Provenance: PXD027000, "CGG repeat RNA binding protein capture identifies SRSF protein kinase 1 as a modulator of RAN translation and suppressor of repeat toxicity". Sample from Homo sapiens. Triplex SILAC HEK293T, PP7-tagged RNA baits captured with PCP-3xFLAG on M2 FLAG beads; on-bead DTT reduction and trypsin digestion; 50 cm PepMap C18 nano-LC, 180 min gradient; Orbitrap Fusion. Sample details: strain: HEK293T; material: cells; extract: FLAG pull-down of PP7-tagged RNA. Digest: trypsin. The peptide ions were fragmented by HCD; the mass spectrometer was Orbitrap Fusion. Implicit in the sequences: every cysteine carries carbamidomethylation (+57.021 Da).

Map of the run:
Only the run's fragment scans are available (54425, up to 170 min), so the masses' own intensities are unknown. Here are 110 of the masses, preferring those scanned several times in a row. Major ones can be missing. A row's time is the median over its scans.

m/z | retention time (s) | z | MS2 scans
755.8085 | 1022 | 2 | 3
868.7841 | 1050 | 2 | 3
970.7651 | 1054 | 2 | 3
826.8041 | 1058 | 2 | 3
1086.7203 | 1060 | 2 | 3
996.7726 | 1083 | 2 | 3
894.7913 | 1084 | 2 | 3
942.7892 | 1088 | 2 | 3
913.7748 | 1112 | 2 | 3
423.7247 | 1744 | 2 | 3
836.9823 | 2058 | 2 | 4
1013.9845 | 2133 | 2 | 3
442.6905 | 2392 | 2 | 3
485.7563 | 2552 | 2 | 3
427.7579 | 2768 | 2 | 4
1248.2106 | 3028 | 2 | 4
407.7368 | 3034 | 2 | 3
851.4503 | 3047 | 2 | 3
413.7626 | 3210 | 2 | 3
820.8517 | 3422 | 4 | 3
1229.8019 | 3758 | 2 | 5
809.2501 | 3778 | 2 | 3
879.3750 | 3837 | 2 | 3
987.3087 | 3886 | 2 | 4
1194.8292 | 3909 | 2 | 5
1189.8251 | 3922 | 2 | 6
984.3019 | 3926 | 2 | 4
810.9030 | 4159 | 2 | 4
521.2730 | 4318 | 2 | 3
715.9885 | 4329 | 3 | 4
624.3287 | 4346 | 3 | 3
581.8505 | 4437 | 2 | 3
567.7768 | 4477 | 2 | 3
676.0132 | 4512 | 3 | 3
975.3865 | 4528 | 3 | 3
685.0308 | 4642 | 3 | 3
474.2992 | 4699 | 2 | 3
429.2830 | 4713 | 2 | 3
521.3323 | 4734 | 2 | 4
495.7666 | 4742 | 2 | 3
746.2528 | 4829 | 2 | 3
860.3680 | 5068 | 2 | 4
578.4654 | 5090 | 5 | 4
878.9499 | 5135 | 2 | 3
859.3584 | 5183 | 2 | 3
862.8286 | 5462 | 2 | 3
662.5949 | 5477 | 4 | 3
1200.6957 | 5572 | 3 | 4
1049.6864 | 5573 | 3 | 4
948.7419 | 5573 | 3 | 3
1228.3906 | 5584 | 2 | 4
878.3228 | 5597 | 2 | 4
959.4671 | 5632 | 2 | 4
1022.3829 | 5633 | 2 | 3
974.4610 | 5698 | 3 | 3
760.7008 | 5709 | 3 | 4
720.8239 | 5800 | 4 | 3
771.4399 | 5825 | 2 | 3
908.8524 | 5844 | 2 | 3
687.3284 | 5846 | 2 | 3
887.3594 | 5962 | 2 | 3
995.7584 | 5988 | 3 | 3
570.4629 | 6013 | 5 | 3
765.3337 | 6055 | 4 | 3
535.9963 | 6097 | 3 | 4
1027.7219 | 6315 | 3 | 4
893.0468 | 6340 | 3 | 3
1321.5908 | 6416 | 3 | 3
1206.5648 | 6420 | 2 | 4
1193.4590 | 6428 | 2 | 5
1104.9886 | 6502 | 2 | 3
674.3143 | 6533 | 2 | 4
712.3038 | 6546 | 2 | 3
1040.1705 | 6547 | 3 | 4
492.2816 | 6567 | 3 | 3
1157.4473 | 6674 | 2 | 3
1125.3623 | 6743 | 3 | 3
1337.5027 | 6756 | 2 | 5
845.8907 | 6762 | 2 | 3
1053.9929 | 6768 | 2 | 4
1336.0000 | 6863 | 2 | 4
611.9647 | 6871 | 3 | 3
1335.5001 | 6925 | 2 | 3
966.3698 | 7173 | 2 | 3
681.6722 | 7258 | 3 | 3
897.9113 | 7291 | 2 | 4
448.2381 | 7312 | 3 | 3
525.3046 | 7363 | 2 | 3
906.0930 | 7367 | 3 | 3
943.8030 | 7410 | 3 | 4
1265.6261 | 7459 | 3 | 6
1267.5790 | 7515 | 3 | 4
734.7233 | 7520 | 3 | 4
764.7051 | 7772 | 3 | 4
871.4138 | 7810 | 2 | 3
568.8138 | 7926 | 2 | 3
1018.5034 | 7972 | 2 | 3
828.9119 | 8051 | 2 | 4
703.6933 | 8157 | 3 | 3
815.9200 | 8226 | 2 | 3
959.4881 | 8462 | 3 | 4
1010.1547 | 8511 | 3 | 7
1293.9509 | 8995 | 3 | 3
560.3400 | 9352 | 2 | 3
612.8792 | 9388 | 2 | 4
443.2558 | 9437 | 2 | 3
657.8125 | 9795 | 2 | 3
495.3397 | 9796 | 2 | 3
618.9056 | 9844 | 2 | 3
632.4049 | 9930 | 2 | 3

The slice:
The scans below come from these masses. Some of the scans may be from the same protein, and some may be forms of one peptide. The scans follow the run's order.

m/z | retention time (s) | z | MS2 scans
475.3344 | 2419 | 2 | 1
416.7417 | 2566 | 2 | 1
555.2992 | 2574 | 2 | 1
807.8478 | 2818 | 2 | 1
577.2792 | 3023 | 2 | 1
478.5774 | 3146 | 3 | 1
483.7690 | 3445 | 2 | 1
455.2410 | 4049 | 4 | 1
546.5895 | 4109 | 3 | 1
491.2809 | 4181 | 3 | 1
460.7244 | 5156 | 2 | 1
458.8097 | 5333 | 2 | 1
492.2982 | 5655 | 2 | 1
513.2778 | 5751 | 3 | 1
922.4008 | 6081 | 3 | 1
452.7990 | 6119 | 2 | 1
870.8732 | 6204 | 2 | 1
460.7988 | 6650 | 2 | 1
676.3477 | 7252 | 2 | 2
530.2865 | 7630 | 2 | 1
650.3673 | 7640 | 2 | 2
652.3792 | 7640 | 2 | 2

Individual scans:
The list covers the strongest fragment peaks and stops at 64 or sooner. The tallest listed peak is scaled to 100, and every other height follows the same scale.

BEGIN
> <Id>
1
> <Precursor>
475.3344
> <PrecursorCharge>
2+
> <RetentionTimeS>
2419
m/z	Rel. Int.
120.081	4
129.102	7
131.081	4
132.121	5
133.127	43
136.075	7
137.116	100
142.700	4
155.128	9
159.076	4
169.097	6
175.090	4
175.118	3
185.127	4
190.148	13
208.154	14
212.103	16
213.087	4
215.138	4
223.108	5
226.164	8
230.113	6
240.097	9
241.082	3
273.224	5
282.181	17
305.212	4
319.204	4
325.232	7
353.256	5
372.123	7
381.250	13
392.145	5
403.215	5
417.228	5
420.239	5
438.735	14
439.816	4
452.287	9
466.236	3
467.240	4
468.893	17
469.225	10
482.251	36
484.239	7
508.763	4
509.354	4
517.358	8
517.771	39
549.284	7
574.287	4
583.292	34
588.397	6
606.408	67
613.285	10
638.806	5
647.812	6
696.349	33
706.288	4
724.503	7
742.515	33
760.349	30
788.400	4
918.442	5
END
Interpreted peaks:
137.116 y1-H2O
155.128 y1
208.154 b2
226.164 y2
325.232 y3
439.816 y8++
509.354 y5
606.408 y6
724.503 b7
742.515 y7
Peptide: AK[Label:13C(6)15N(2)]K[Label:13C(6)15N(2)]PALVAK[Label:13C(6)15N(2)]
Chance of being right: 0.99
Lower-ranked matches: n/a
From: Elongation factor 1-delta (EEF1D, P29692) (or a close relative)

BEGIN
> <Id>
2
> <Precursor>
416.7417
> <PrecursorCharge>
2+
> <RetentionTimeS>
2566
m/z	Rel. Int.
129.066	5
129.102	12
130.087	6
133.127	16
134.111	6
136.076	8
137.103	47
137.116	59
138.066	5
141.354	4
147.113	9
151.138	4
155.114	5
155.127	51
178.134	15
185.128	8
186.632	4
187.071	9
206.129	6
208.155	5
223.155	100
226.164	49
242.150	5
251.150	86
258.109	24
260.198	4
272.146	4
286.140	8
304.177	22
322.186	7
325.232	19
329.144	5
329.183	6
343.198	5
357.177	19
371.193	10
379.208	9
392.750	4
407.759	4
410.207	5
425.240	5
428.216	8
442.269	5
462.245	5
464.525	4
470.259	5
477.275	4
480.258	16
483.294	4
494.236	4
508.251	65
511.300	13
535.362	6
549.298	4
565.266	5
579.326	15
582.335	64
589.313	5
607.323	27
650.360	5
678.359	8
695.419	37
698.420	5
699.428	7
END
Interpreted peaks:
129.066 int(AG)
137.116 y1-H2O
155.127 y1
185.128 int(LA)
187.071 int(GE)
208.155 y2-H2O
223.155 a2
226.164 y2
242.150 int(LAG)
251.150 b2
258.109 int(AGE)
286.140 int(GEV)
304.177 b3-H2O
322.186 b3
325.232 y3
357.177 int(AGEV)
371.193 int(LAGE)
379.208 b4
480.258 a5
508.251 b5
511.300 y5
579.326 a6
582.335 y6
589.313 b6-H2O
607.323 b6
650.360 a7
678.359 b7
695.419 y7
Peptide: HLAGEVAK[Label:13C(6)15N(2)]
Chance of being right: 0.99
Lower-ranked matches: n/a
From: 26S proteasome non-ATPase regulatory subunit 2 (PSMD2, Q13200)

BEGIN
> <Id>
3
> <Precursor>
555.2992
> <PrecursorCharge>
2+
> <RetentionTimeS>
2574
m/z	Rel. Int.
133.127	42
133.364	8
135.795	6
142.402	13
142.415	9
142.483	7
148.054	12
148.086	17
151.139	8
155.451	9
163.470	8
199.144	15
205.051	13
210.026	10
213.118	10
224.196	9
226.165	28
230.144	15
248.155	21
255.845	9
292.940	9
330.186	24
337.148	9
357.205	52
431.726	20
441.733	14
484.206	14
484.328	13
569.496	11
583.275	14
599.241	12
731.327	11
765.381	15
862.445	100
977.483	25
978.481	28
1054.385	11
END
Interpreted peaks:
133.127 y1-H2O
151.139 y1
230.144 b2-H2O
248.155 b2
431.726 y7++
484.206 int(PEQE)
583.275 int(PEQEV)
765.381 y6
862.445 y7
977.483 y8
978.481 y8 isotope
Peptide: K[Label:2H(4)]DPEQEVEK[Label:2H(4)]
Chance of being right: 0.99
Lower-ranked matches: n/a
From: Serrate RNA effector molecule homolog (SRRT, Q9BXP5)

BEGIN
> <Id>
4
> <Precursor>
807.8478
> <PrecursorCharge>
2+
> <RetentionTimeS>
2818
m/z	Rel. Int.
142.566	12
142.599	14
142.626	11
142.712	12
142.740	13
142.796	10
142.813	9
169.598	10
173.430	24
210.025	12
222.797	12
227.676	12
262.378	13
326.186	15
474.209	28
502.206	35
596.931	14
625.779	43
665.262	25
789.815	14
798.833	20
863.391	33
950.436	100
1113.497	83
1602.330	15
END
Interpreted peaks:
474.209 a5
502.206 b5
625.779 y11++
665.262 b6
798.833 parent-H2O++
863.391 y8
950.436 y9
1113.497 y10
Peptide: YGGSHYSSSGYSNSR[Label:13C(6)]
Chance of being right: 0.90
Lower-ranked matches: n/a
From: Serine/arginine-rich splicing factor 8 (SRSF8, Q9BRL6)

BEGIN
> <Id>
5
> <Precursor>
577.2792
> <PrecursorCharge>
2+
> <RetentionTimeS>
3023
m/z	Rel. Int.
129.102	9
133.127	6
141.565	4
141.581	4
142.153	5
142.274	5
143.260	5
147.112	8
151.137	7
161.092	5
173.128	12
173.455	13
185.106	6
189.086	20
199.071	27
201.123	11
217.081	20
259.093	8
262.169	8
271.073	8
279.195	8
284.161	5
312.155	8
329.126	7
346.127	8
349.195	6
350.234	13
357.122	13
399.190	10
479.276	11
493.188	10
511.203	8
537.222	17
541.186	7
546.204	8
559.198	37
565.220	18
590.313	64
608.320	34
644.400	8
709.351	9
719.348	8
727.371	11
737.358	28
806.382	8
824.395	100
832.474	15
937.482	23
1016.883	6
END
Interpreted peaks:
133.127 y1-H2O
151.137 y1
173.128 int(SL-CO)
189.086 a2
199.071 b2-H2O
201.123 int(SL)
217.081 b2
259.093 int(EE)
262.169 y2-NH3
279.195 y2
312.155 b3-H2O
346.127 int(SEE)
350.234 y3
399.190 b4-H2O
479.276 y4
590.313 y5-H2O
608.320 y5
719.348 y6-H2O
737.358 y6
806.382 y7-H2O
824.395 y7
937.482 y8
Peptide: ESLSEEEAQK[Label:2H(4)]
Chance of being right: 0.99
Lower-ranked matches: n/a
From: Serrate RNA effector molecule homolog (SRRT, Q9BXP5)

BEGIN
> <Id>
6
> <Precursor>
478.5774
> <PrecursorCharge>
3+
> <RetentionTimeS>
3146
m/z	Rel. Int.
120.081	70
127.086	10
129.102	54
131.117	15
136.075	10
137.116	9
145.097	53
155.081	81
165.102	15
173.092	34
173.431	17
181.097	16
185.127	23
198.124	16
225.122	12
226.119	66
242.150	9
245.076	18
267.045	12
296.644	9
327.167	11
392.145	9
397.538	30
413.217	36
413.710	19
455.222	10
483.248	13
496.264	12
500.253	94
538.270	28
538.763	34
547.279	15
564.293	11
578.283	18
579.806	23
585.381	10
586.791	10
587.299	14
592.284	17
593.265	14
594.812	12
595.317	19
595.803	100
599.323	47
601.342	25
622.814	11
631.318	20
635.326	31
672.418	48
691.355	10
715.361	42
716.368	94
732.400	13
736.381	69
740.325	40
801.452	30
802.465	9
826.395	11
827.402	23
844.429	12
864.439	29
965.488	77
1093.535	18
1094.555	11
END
Interpreted peaks:
145.097 a2
155.081 b2-H2O
173.092 b2
185.127 y1
226.119 b3-H2O
327.167 int(PQT)
397.538 y10+++
413.217 y3
455.222 int(PQTQ)
483.248 y8++
500.253 y4
538.270 y9-H2O++
538.763 y9-NH3++
547.279 y9++
586.791 y10-H2O++
592.284 int(PQTQH)
595.803 y10++
599.323 y5
622.814 y11-NH3++
631.318 y11++
691.355 int(PQTQHV)
736.381 y6
864.439 y7
965.488 y8
1093.535 y9
Peptide: ATAPQTQHVSPMR[Label:13C(6)15N(4)]
Chance of being right: 0.99
Lower-ranked matches: n/a
From: Elongation factor 1-delta (EEF1D, P29692)

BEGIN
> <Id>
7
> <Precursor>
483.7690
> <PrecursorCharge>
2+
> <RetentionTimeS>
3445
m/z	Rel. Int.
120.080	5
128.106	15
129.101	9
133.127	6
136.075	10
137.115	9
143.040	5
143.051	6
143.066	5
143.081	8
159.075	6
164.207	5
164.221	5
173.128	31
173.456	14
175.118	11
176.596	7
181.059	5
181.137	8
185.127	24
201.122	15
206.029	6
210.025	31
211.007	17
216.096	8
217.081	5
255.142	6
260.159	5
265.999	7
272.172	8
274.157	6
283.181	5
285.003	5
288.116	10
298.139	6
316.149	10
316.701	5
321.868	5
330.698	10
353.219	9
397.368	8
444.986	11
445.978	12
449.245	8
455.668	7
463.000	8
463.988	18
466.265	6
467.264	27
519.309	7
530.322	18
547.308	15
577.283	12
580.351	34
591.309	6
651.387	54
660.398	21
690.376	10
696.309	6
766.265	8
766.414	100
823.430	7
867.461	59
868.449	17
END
Interpreted peaks:
173.128 a2
181.137 y1
185.127 int(AL)
201.122 b2
217.081 int(TD)
288.116 int(TDA)
298.139 b3-H2O
316.149 b3
353.219 y3
467.264 y4
580.351 y5
651.387 y6
766.414 y7
867.461 y8
Peptide: VTDALNATR[Label:13C(6)]
Chance of being right: 0.99
Lower-ranked matches: n/a
From: 60 kDa heat shock protein, mitochondrial (HSPD1, P10809)

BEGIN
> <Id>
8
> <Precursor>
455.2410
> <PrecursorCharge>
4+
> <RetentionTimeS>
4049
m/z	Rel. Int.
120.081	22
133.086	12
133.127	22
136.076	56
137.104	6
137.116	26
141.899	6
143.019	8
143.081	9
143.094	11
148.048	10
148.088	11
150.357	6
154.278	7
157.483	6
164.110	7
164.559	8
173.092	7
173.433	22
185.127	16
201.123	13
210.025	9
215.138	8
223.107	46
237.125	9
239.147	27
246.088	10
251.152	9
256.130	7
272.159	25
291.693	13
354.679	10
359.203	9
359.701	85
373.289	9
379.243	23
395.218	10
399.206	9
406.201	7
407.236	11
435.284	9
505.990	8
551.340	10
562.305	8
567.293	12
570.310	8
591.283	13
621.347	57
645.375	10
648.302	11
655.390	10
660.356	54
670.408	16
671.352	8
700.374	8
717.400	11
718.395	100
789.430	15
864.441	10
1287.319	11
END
Interpreted peaks:
136.076 imm(Y)
185.127 y1
359.701 y6++
379.243 b3
395.218 y7++
435.284 y3
621.347 y5
655.390 b5
718.395 y6
789.430 y7
Peptide: LK[Label:13C(6)15N(2)]EIYENMAPGENK[Label:13C(6)15N(2)]R[Label:13C(6)15N(4)]
Chance of being right: 0.99
Lower-ranked matches: n/a
From: 26S proteasome non-ATPase regulatory subunit 2 (PSMD2, Q13200)

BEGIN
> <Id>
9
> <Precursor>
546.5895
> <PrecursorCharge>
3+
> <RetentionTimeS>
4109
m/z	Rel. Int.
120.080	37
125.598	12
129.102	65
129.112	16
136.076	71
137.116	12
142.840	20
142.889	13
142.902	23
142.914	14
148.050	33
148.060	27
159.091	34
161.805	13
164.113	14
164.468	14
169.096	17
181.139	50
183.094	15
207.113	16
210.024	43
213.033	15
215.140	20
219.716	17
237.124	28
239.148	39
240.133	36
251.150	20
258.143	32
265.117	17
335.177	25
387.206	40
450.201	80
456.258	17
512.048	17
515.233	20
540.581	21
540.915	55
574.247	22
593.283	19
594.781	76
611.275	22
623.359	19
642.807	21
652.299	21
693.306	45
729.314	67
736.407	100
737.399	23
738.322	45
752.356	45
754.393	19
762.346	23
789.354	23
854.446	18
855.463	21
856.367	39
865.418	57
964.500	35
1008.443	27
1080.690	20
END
Interpreted peaks:
159.091 imm(W)
164.113 y1-NH3
181.139 y1
335.177 b3
387.206 y5++
450.201 b4
540.581 parent-H2O+++
540.915 parent-NH3+++
593.283 y4-H2O
594.781 y8++
652.299 y9++
729.314 b11++
738.322 y11++
Peptide: R[Label:13C(6)]GDDWNDR[Label:13C(6)]EWDR[Label:13C(6)]
Chance of being right: 0.70
Lower-ranked matches: n/a
From: Serrate RNA effector molecule homolog (SRRT, Q9BXP5), if the peptide is right

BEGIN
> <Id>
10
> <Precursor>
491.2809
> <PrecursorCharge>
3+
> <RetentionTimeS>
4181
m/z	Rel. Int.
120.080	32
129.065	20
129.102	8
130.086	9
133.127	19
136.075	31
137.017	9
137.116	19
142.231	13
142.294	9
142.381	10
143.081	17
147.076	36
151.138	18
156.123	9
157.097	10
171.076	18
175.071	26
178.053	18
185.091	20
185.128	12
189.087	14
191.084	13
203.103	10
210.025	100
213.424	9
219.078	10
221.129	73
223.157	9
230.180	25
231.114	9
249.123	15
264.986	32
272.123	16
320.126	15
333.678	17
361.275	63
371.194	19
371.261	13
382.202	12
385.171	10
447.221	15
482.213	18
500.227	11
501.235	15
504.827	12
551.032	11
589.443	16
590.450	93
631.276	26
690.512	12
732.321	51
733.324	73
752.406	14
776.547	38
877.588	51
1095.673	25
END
Interpreted peaks:
133.127 y1-H2O
147.076 a2
151.138 y1
175.071 b2
320.126 int(TSM)
361.275 y3
504.827 y9++
590.450 y5
776.547 y7
877.588 y8
1095.673 y10
Peptide: SSTTSMTSVPK[Label:2H(4)]PLK[Label:2H(4)]
Chance of being right: 0.99
Lower-ranked matches: n/a
From: 26S proteasome non-ATPase regulatory subunit 2 (PSMD2, Q13200)

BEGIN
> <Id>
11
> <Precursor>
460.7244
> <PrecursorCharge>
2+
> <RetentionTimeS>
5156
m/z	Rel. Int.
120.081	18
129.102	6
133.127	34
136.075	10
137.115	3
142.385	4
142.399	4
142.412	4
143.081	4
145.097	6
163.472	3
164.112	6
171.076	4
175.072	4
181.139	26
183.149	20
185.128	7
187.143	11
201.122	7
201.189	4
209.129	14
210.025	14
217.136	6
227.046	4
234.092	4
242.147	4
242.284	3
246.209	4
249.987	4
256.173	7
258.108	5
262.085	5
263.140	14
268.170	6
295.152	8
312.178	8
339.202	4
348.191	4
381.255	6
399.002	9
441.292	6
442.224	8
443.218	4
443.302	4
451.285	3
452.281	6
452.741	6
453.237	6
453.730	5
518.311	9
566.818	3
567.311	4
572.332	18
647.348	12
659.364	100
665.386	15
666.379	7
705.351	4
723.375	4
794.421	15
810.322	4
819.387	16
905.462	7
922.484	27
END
Interpreted peaks:
120.081 imm(F)
164.112 y1-NH3
181.139 y1
234.092 a2
262.085 b2
295.152 y2-NH3
312.178 y2
348.191 int(SLF)
442.224 y3-NH3
572.332 y4
659.364 y5
819.387 y6
Peptide: TCSLFMR[Label:13C(6)]
Chance of being right: 0.99
Lower-ranked matches: n/a
From: Serrate RNA effector molecule homolog (SRRT, Q9BXP5)

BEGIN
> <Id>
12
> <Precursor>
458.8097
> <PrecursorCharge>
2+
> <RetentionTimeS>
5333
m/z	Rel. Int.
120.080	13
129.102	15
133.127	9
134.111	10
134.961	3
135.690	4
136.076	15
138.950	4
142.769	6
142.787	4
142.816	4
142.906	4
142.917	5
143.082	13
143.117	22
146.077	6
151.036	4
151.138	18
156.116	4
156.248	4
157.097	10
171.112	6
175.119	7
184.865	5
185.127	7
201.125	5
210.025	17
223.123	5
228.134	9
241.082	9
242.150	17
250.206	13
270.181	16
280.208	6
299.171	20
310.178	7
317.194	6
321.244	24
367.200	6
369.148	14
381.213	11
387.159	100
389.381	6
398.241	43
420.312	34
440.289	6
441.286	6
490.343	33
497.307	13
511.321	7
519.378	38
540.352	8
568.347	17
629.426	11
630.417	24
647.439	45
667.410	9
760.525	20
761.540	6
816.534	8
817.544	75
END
Interpreted peaks:
129.102 a2
133.127 y1-H2O
134.111 y1-NH3
143.117 int(GL-CO)
151.138 y1
157.097 b2
171.112 int(GL)
228.134 int(QV)
242.150 int(LQ)
250.206 y2
270.181 b3
299.171 int(GLQ)
321.244 y3
381.213 b4-NH3
398.241 b4
420.312 y4
440.289 int(LQVV)
497.307 b5
519.378 y5
630.417 y6-NH3
647.439 y6
667.410 b7
760.525 y7
817.544 y8
Peptide: VGLQVVAVK[Label:2H(4)]
Chance of being right: 0.99
Lower-ranked matches: n/a
From: 60 kDa heat shock protein, mitochondrial (HSPD1, P10809)

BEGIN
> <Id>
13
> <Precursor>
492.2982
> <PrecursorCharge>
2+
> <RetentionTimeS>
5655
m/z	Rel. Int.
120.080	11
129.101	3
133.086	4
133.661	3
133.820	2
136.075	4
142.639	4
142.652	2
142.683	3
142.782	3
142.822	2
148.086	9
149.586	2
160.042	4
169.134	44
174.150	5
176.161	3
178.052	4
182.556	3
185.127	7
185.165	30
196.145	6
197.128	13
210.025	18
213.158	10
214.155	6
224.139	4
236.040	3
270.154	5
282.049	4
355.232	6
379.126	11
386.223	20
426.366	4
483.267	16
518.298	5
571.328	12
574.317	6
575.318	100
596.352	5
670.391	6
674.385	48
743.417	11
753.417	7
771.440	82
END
Interpreted peaks:
136.075 imm(Y)
169.134 int(VP-CO)
185.127 y1
185.165 a2
197.128 int(VP)
213.158 b2
355.232 y3
386.223 y7++
518.298 y4
575.318 y5
674.385 y6
771.440 y7
Peptide: LVPVGYGIR[Label:13C(6)15N(4)]
Chance of being right: 0.99
Lower-ranked matches: n/a
From: Elongation factor 1-delta (EEF1D, P29692)

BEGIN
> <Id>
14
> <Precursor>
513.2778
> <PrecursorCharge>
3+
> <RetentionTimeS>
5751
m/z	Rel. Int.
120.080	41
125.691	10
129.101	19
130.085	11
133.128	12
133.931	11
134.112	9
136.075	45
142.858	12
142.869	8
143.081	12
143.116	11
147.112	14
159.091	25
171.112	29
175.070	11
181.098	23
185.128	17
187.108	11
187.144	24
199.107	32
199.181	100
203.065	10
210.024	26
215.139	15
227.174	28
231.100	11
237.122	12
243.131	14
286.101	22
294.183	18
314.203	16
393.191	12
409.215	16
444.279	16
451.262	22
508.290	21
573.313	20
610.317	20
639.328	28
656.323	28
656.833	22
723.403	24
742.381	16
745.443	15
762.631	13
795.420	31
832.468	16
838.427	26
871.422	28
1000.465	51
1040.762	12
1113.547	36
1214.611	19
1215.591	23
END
Interpreted peaks:
133.128 y1-H2O
134.112 y1-NH3
136.075 imm(Y)
199.181 a2
227.174 b2
314.203 y2
451.262 y3
656.323 y10++
742.381 y5
871.422 y6
1000.465 y7
1113.547 y8
1214.611 y9
Peptide: IIPTLEEYQHYK[Label:2H(4)]
Chance of being right: 0.99
Lower-ranked matches: n/a
From: Isoform 3 of Heterogeneous nuclear ribonucleoprotein K (HNRNPK, P61978-3) (or a close relative)

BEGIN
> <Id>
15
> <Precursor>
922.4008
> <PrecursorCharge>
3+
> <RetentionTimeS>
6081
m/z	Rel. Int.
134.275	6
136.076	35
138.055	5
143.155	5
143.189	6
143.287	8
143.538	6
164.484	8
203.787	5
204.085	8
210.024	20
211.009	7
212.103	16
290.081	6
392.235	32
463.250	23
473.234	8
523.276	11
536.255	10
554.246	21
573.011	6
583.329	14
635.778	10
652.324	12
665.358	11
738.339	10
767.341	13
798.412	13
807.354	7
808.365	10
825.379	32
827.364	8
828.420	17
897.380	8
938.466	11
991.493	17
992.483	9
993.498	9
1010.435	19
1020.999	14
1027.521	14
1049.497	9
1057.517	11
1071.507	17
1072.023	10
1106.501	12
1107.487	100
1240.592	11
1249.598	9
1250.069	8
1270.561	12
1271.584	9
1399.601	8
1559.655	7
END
Interpreted peaks:
136.076 imm(Y)
212.103 int(PN)
290.081 int(CE)
392.235 y3
523.276 y4
554.246 y9++
635.778 y10++
652.324 y5
665.358 b6
767.341 y6
828.420 b7
991.493 b8
1010.435 y8
1107.487 y9
1270.561 y10
1399.601 y11
Peptide: IVHSLDYYNTCEYPNEDEMPNR[Label:13C(6)]
Chance of being right: 0.99
Lower-ranked matches: n/a
From: Serrate RNA effector molecule homolog (SRRT, Q9BXP5)

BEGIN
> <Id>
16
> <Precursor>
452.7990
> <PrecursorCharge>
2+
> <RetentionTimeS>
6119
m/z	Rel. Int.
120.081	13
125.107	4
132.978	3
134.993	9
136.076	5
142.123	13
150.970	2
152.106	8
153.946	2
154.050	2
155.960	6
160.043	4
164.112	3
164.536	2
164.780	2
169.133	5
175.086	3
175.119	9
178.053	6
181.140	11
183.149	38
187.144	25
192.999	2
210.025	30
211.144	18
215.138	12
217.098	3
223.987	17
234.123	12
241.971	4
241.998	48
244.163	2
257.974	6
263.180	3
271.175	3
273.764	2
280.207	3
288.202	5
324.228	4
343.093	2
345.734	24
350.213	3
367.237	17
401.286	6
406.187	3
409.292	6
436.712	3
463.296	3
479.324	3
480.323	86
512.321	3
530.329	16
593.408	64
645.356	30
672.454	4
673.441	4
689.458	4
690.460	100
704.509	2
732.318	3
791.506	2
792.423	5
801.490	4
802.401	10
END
Interpreted peaks:
164.112 y1-NH3
181.140 y1
183.149 int(PL-CO)
187.144 a2
211.144 int(PL)
215.138 b2
263.180 y2-NH3
280.207 y2
288.202 y5-H2O++
324.228 int(PLL)
345.734 y6++
350.213 y3-NH3
367.237 y3
463.296 y4-NH3
480.323 y4
593.408 y5
672.454 y6-H2O
690.460 y6
791.506 y7
Peptide: LTPLLSVR[Label:13C(6)]
Chance of being right: 0.99
Lower-ranked matches: n/a
From: Serrate RNA effector molecule homolog (SRRT, Q9BXP5)

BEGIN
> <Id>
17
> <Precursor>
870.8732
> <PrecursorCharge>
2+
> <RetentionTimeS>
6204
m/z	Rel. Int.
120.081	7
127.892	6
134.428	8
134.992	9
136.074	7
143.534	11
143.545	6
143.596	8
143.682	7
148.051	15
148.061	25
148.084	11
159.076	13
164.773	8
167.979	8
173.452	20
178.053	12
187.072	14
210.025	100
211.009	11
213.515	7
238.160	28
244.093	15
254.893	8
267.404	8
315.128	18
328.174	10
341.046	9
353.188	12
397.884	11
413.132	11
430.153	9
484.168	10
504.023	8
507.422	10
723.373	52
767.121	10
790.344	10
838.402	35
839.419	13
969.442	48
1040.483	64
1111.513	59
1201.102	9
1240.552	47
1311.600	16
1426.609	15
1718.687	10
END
Interpreted peaks:
159.076 a2
187.072 b2
238.160 y2
244.093 int(QD)
315.128 b3
353.188 y3
413.132 b4-NH3
430.153 b4
484.168 b5-NH3
723.373 y7
838.402 y8
969.442 y9
1040.483 y10
1111.513 y11
1240.552 y12
1311.600 y13
1426.609 y14
Peptide: DAQDAEAAMDGAELDGR[Label:13C(6)]
Chance of being right: 0.99
Lower-ranked matches: n/a
From: Serine/arginine-rich splicing factor 8 (SRSF8, Q9BRL6)

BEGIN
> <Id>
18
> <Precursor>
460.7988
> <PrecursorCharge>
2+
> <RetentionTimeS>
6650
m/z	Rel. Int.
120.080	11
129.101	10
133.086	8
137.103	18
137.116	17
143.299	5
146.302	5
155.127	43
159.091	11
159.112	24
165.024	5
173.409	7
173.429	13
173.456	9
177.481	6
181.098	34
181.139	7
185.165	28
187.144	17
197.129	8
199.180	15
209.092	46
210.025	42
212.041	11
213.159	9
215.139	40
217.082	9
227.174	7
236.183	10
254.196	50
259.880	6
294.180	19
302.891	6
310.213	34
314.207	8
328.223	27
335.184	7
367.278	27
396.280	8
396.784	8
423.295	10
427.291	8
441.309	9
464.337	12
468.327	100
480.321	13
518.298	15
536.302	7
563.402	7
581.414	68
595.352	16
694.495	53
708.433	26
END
Interpreted peaks:
137.116 y1-H2O
155.127 y1
185.165 int(LV-CO)
187.144 int(LT-CO)
197.129 int(LT-H2O)
199.180 int(LL-CO)
209.092 b2-H2O
213.159 int(LV)
215.139 int(LT)
227.174 int(LL)
236.183 y2-H2O
254.196 y2
310.213 int(LLT-H2O)
314.207 int(TLV)
328.223 int(LLT)
367.278 y3
396.280 y7++
427.291 int(LTLV)
441.309 int(LLTL)
468.327 y4
563.402 y5-H2O
581.414 y5
694.495 y6
Peptide: EPLLTLVK[Label:13C(6)15N(2)]
Chance of being right: 0.99
Lower-ranked matches: n/a
From: 26S proteasome non-ATPase regulatory subunit 2 (PSMD2, Q13200)

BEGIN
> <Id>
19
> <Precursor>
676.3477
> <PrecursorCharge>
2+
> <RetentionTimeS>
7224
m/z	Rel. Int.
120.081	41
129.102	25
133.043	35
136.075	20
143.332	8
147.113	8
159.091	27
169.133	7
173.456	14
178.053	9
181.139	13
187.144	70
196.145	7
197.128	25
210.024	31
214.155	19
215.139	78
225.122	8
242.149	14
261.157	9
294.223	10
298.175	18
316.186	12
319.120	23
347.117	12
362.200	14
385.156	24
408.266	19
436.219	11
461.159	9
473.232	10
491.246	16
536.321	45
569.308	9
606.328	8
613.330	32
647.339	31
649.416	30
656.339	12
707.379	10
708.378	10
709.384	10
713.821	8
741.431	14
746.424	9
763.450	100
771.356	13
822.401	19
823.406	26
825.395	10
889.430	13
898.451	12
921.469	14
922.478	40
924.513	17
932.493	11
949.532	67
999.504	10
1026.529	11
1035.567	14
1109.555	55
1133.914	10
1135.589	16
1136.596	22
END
Interpreted peaks:
133.043 imm(C(cam))
159.091 imm(W)
181.139 y1
215.139 a2
225.122 b2-H2O
294.223 y2
385.156 b3-H2O
408.266 y3
461.159 int(CWN)
536.321 y4
746.424 y6-NH3
763.450 y6
949.532 y7
1109.555 y8
Peptide: EICWNLQNIR[Label:13C(6)]
Chance of being right: 0.99
Lower-ranked matches: n/a
From: Serrate RNA effector molecule homolog (SRRT, Q9BXP5)

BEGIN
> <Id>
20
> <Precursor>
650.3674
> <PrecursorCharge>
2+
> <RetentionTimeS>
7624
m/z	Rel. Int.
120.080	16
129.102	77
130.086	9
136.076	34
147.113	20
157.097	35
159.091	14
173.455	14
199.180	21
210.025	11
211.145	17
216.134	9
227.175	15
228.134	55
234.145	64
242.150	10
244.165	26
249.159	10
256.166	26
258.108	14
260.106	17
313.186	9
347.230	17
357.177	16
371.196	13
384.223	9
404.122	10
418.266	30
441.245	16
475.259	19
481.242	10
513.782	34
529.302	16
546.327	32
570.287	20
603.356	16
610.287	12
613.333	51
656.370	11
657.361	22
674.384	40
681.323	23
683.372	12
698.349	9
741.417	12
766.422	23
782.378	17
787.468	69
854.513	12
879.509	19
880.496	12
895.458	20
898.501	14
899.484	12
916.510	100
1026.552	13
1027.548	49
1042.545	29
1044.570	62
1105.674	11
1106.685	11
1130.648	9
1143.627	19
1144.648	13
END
Interpreted peaks:
129.102 a2
130.086 y1-NH3
147.113 y1
157.097 b2
216.134 y2-H2O
228.134 int(VQ)
234.145 y2
242.150 int(LQ)
256.166 b3
258.108 int(QE)
313.186 int(QAI)
347.230 y3
357.177 int(VQE)
384.223 b4
418.266 y4
441.245 int(LQQA)
513.782 y9-H2O++
529.302 y5-NH3
546.327 y5
656.370 y6-H2O
657.361 y6-NH3
674.384 y6
787.468 y7
898.501 y8-H2O
899.484 y8-NH3
916.510 y8
1026.552 y9-H2O
1027.548 y9-NH3
1044.570 y9
1143.627 y10
Peptide: GVVQELQQAISK
Chance of being right: 0.99
Lower-ranked matches: n/a
From: Elongation factor 1-delta (EEF1D, P29692)

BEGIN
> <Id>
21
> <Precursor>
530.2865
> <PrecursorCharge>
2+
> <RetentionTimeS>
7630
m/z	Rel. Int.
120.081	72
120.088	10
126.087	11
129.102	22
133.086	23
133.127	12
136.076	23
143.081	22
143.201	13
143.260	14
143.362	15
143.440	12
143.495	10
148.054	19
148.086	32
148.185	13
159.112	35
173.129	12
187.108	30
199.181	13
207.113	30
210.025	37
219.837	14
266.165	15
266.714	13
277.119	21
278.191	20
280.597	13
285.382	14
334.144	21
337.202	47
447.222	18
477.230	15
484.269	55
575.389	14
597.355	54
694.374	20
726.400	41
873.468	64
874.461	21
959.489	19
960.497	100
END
Interpreted peaks:
120.081 imm(F)
133.127 y1-H2O
159.112 a2
187.108 b2
266.165 y2
277.119 int(FE)
337.202 y3
447.222 int(LFAD)
484.269 y4
597.355 y5
726.400 y6
873.468 y7
960.497 y8
Peptide: VSFELFADK[Label:2H(4)]
Chance of being right: 0.99
Lower-ranked matches: n/a
From: Peptidyl-prolyl cis-trans isomerase A (PPIA, P62937)

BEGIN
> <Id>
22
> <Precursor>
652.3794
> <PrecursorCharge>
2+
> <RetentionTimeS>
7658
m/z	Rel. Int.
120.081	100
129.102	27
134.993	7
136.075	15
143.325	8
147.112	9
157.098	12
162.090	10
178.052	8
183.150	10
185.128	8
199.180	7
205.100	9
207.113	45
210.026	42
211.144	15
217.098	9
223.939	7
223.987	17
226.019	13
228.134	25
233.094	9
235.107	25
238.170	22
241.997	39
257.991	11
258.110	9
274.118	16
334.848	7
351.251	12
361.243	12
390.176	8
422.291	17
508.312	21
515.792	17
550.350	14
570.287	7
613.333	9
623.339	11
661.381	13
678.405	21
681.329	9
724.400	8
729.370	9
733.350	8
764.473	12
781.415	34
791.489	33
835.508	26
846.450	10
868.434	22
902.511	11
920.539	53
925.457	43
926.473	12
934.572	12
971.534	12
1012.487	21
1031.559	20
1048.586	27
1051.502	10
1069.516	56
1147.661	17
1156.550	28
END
Compared with scan 20, the neutral mass is about 4.02 Da heavier. The peaks in common include that scan's b2. Shifted by that mass: that scan's y2 to 238.170, y3 to 351.251, y4 to 422.291, y5 to 550.350, y6 to 678.405.
Interpreted peaks:
129.102 a2
157.098 b2
238.170 y2
351.251 y3
422.291 y4
515.792 y9-H2O++
550.350 y5
661.381 y6-NH3
678.405 y6
791.489 y7
902.511 y8-H2O
920.539 y8
1031.559 y9-NH3
1048.586 y9
1147.661 y10
Peptide: GVVQELQQAISK[Label:2H(4)]
Chance of being right: 0.99
Lower-ranked matches: n/a
From: Elongation factor 1-delta (EEF1D, P29692)

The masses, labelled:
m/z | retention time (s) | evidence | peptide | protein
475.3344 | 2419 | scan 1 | AK[Label:13C(6)15N(2)]K[Label:13C(6)15N(2)]PALVAK[Label:13C(6)15N(2)] | EEF1D (or a close relative)
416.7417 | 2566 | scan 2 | HLAGEVAK[Label:13C(6)15N(2)] | PSMD2
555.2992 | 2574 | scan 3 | K[Label:2H(4)]DPEQEVEK[Label:2H(4)] | SRRT
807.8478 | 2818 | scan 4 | YGGSHYSSSGYSNSR[Label:13C(6)] | SRSF8
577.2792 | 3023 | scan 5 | ESLSEEEAQK[Label:2H(4)] | SRRT
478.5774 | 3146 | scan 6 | ATAPQTQHVSPMR[Label:13C(6)15N(4)] | EEF1D
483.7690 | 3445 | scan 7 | VTDALNATR[Label:13C(6)] | HSPD1
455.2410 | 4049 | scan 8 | LK[Label:13C(6)15N(2)]EIYENMAPGENK[Label:13C(6)15N(2)]R[Label:13C(6)15N(4)] | PSMD2
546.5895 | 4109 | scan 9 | R[Label:13C(6)]GDDWNDR[Label:13C(6)]EWDR[Label:13C(6)] (uncertain) | SRRT, if the peptide is right
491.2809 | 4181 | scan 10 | SSTTSMTSVPK[Label:2H(4)]PLK[Label:2H(4)] | PSMD2
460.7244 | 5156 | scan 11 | TCSLFMR[Label:13C(6)] | SRRT
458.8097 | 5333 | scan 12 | VGLQVVAVK[Label:2H(4)] | HSPD1
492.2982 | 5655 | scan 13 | LVPVGYGIR[Label:13C(6)15N(4)] | EEF1D
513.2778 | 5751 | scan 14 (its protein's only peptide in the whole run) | IIPTLEEYQHYK[Label:2H(4)] | HNRNPK (or a close relative) (rests on one peptide)
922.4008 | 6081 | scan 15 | IVHSLDYYNTCEYPNEDEMPNR[Label:13C(6)] | SRRT
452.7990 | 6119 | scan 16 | LTPLLSVR[Label:13C(6)] | SRRT
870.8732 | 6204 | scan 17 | DAQDAEAAMDGAELDGR[Label:13C(6)] | SRSF8
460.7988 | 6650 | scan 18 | EPLLTLVK[Label:13C(6)15N(2)] | PSMD2
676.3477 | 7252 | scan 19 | EICWNLQNIR[Label:13C(6)] | SRRT
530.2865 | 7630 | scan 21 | VSFELFADK[Label:2H(4)] | PPIA
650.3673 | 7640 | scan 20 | GVVQELQQAISK | EEF1D
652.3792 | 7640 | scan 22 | GVVQELQQAISK[Label:2H(4)] | EEF1D

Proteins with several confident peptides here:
- Scans 1, 6, 13, 20 and 22: 4 peptides of Elongation factor 1-delta (EEF1D, P29692). These scans cover residues 96-107, 124-136, 187-195 and 233-241 of its 281 residues. 1 of the peptides could also come from a close relative.
- Scans 2, 8, 10 and 18: 4 peptides of 26S proteasome non-ATPase regulatory subunit 2 (PSMD2, Q13200). These scans cover residues 84-97, 106-120, 161-168 and 182-189 of its 908 residues.
- Scans 3, 5, 11, 15, 16 and 19: 6 peptides of Serrate RNA effector molecule homolog (SRRT, Q9BXP5). These scans cover residues 420-426, 477-486, 618-639, 670-687 and 691-699 of its 876 residues. Scan 9 may belong here too.
- Scans 4 and 17: 2 peptides of Serine/arginine-rich splicing factor 8 (SRSF8, Q9BRL6). These scans cover residues 67-83 and 185-199 of its 282 residues.
- Scans 7 and 12: 2 peptides of 60 kDa heat shock protein, mitochondrial (HSPD1, P10809). These scans cover residues 293-301 and 421-429 of its 573 residues.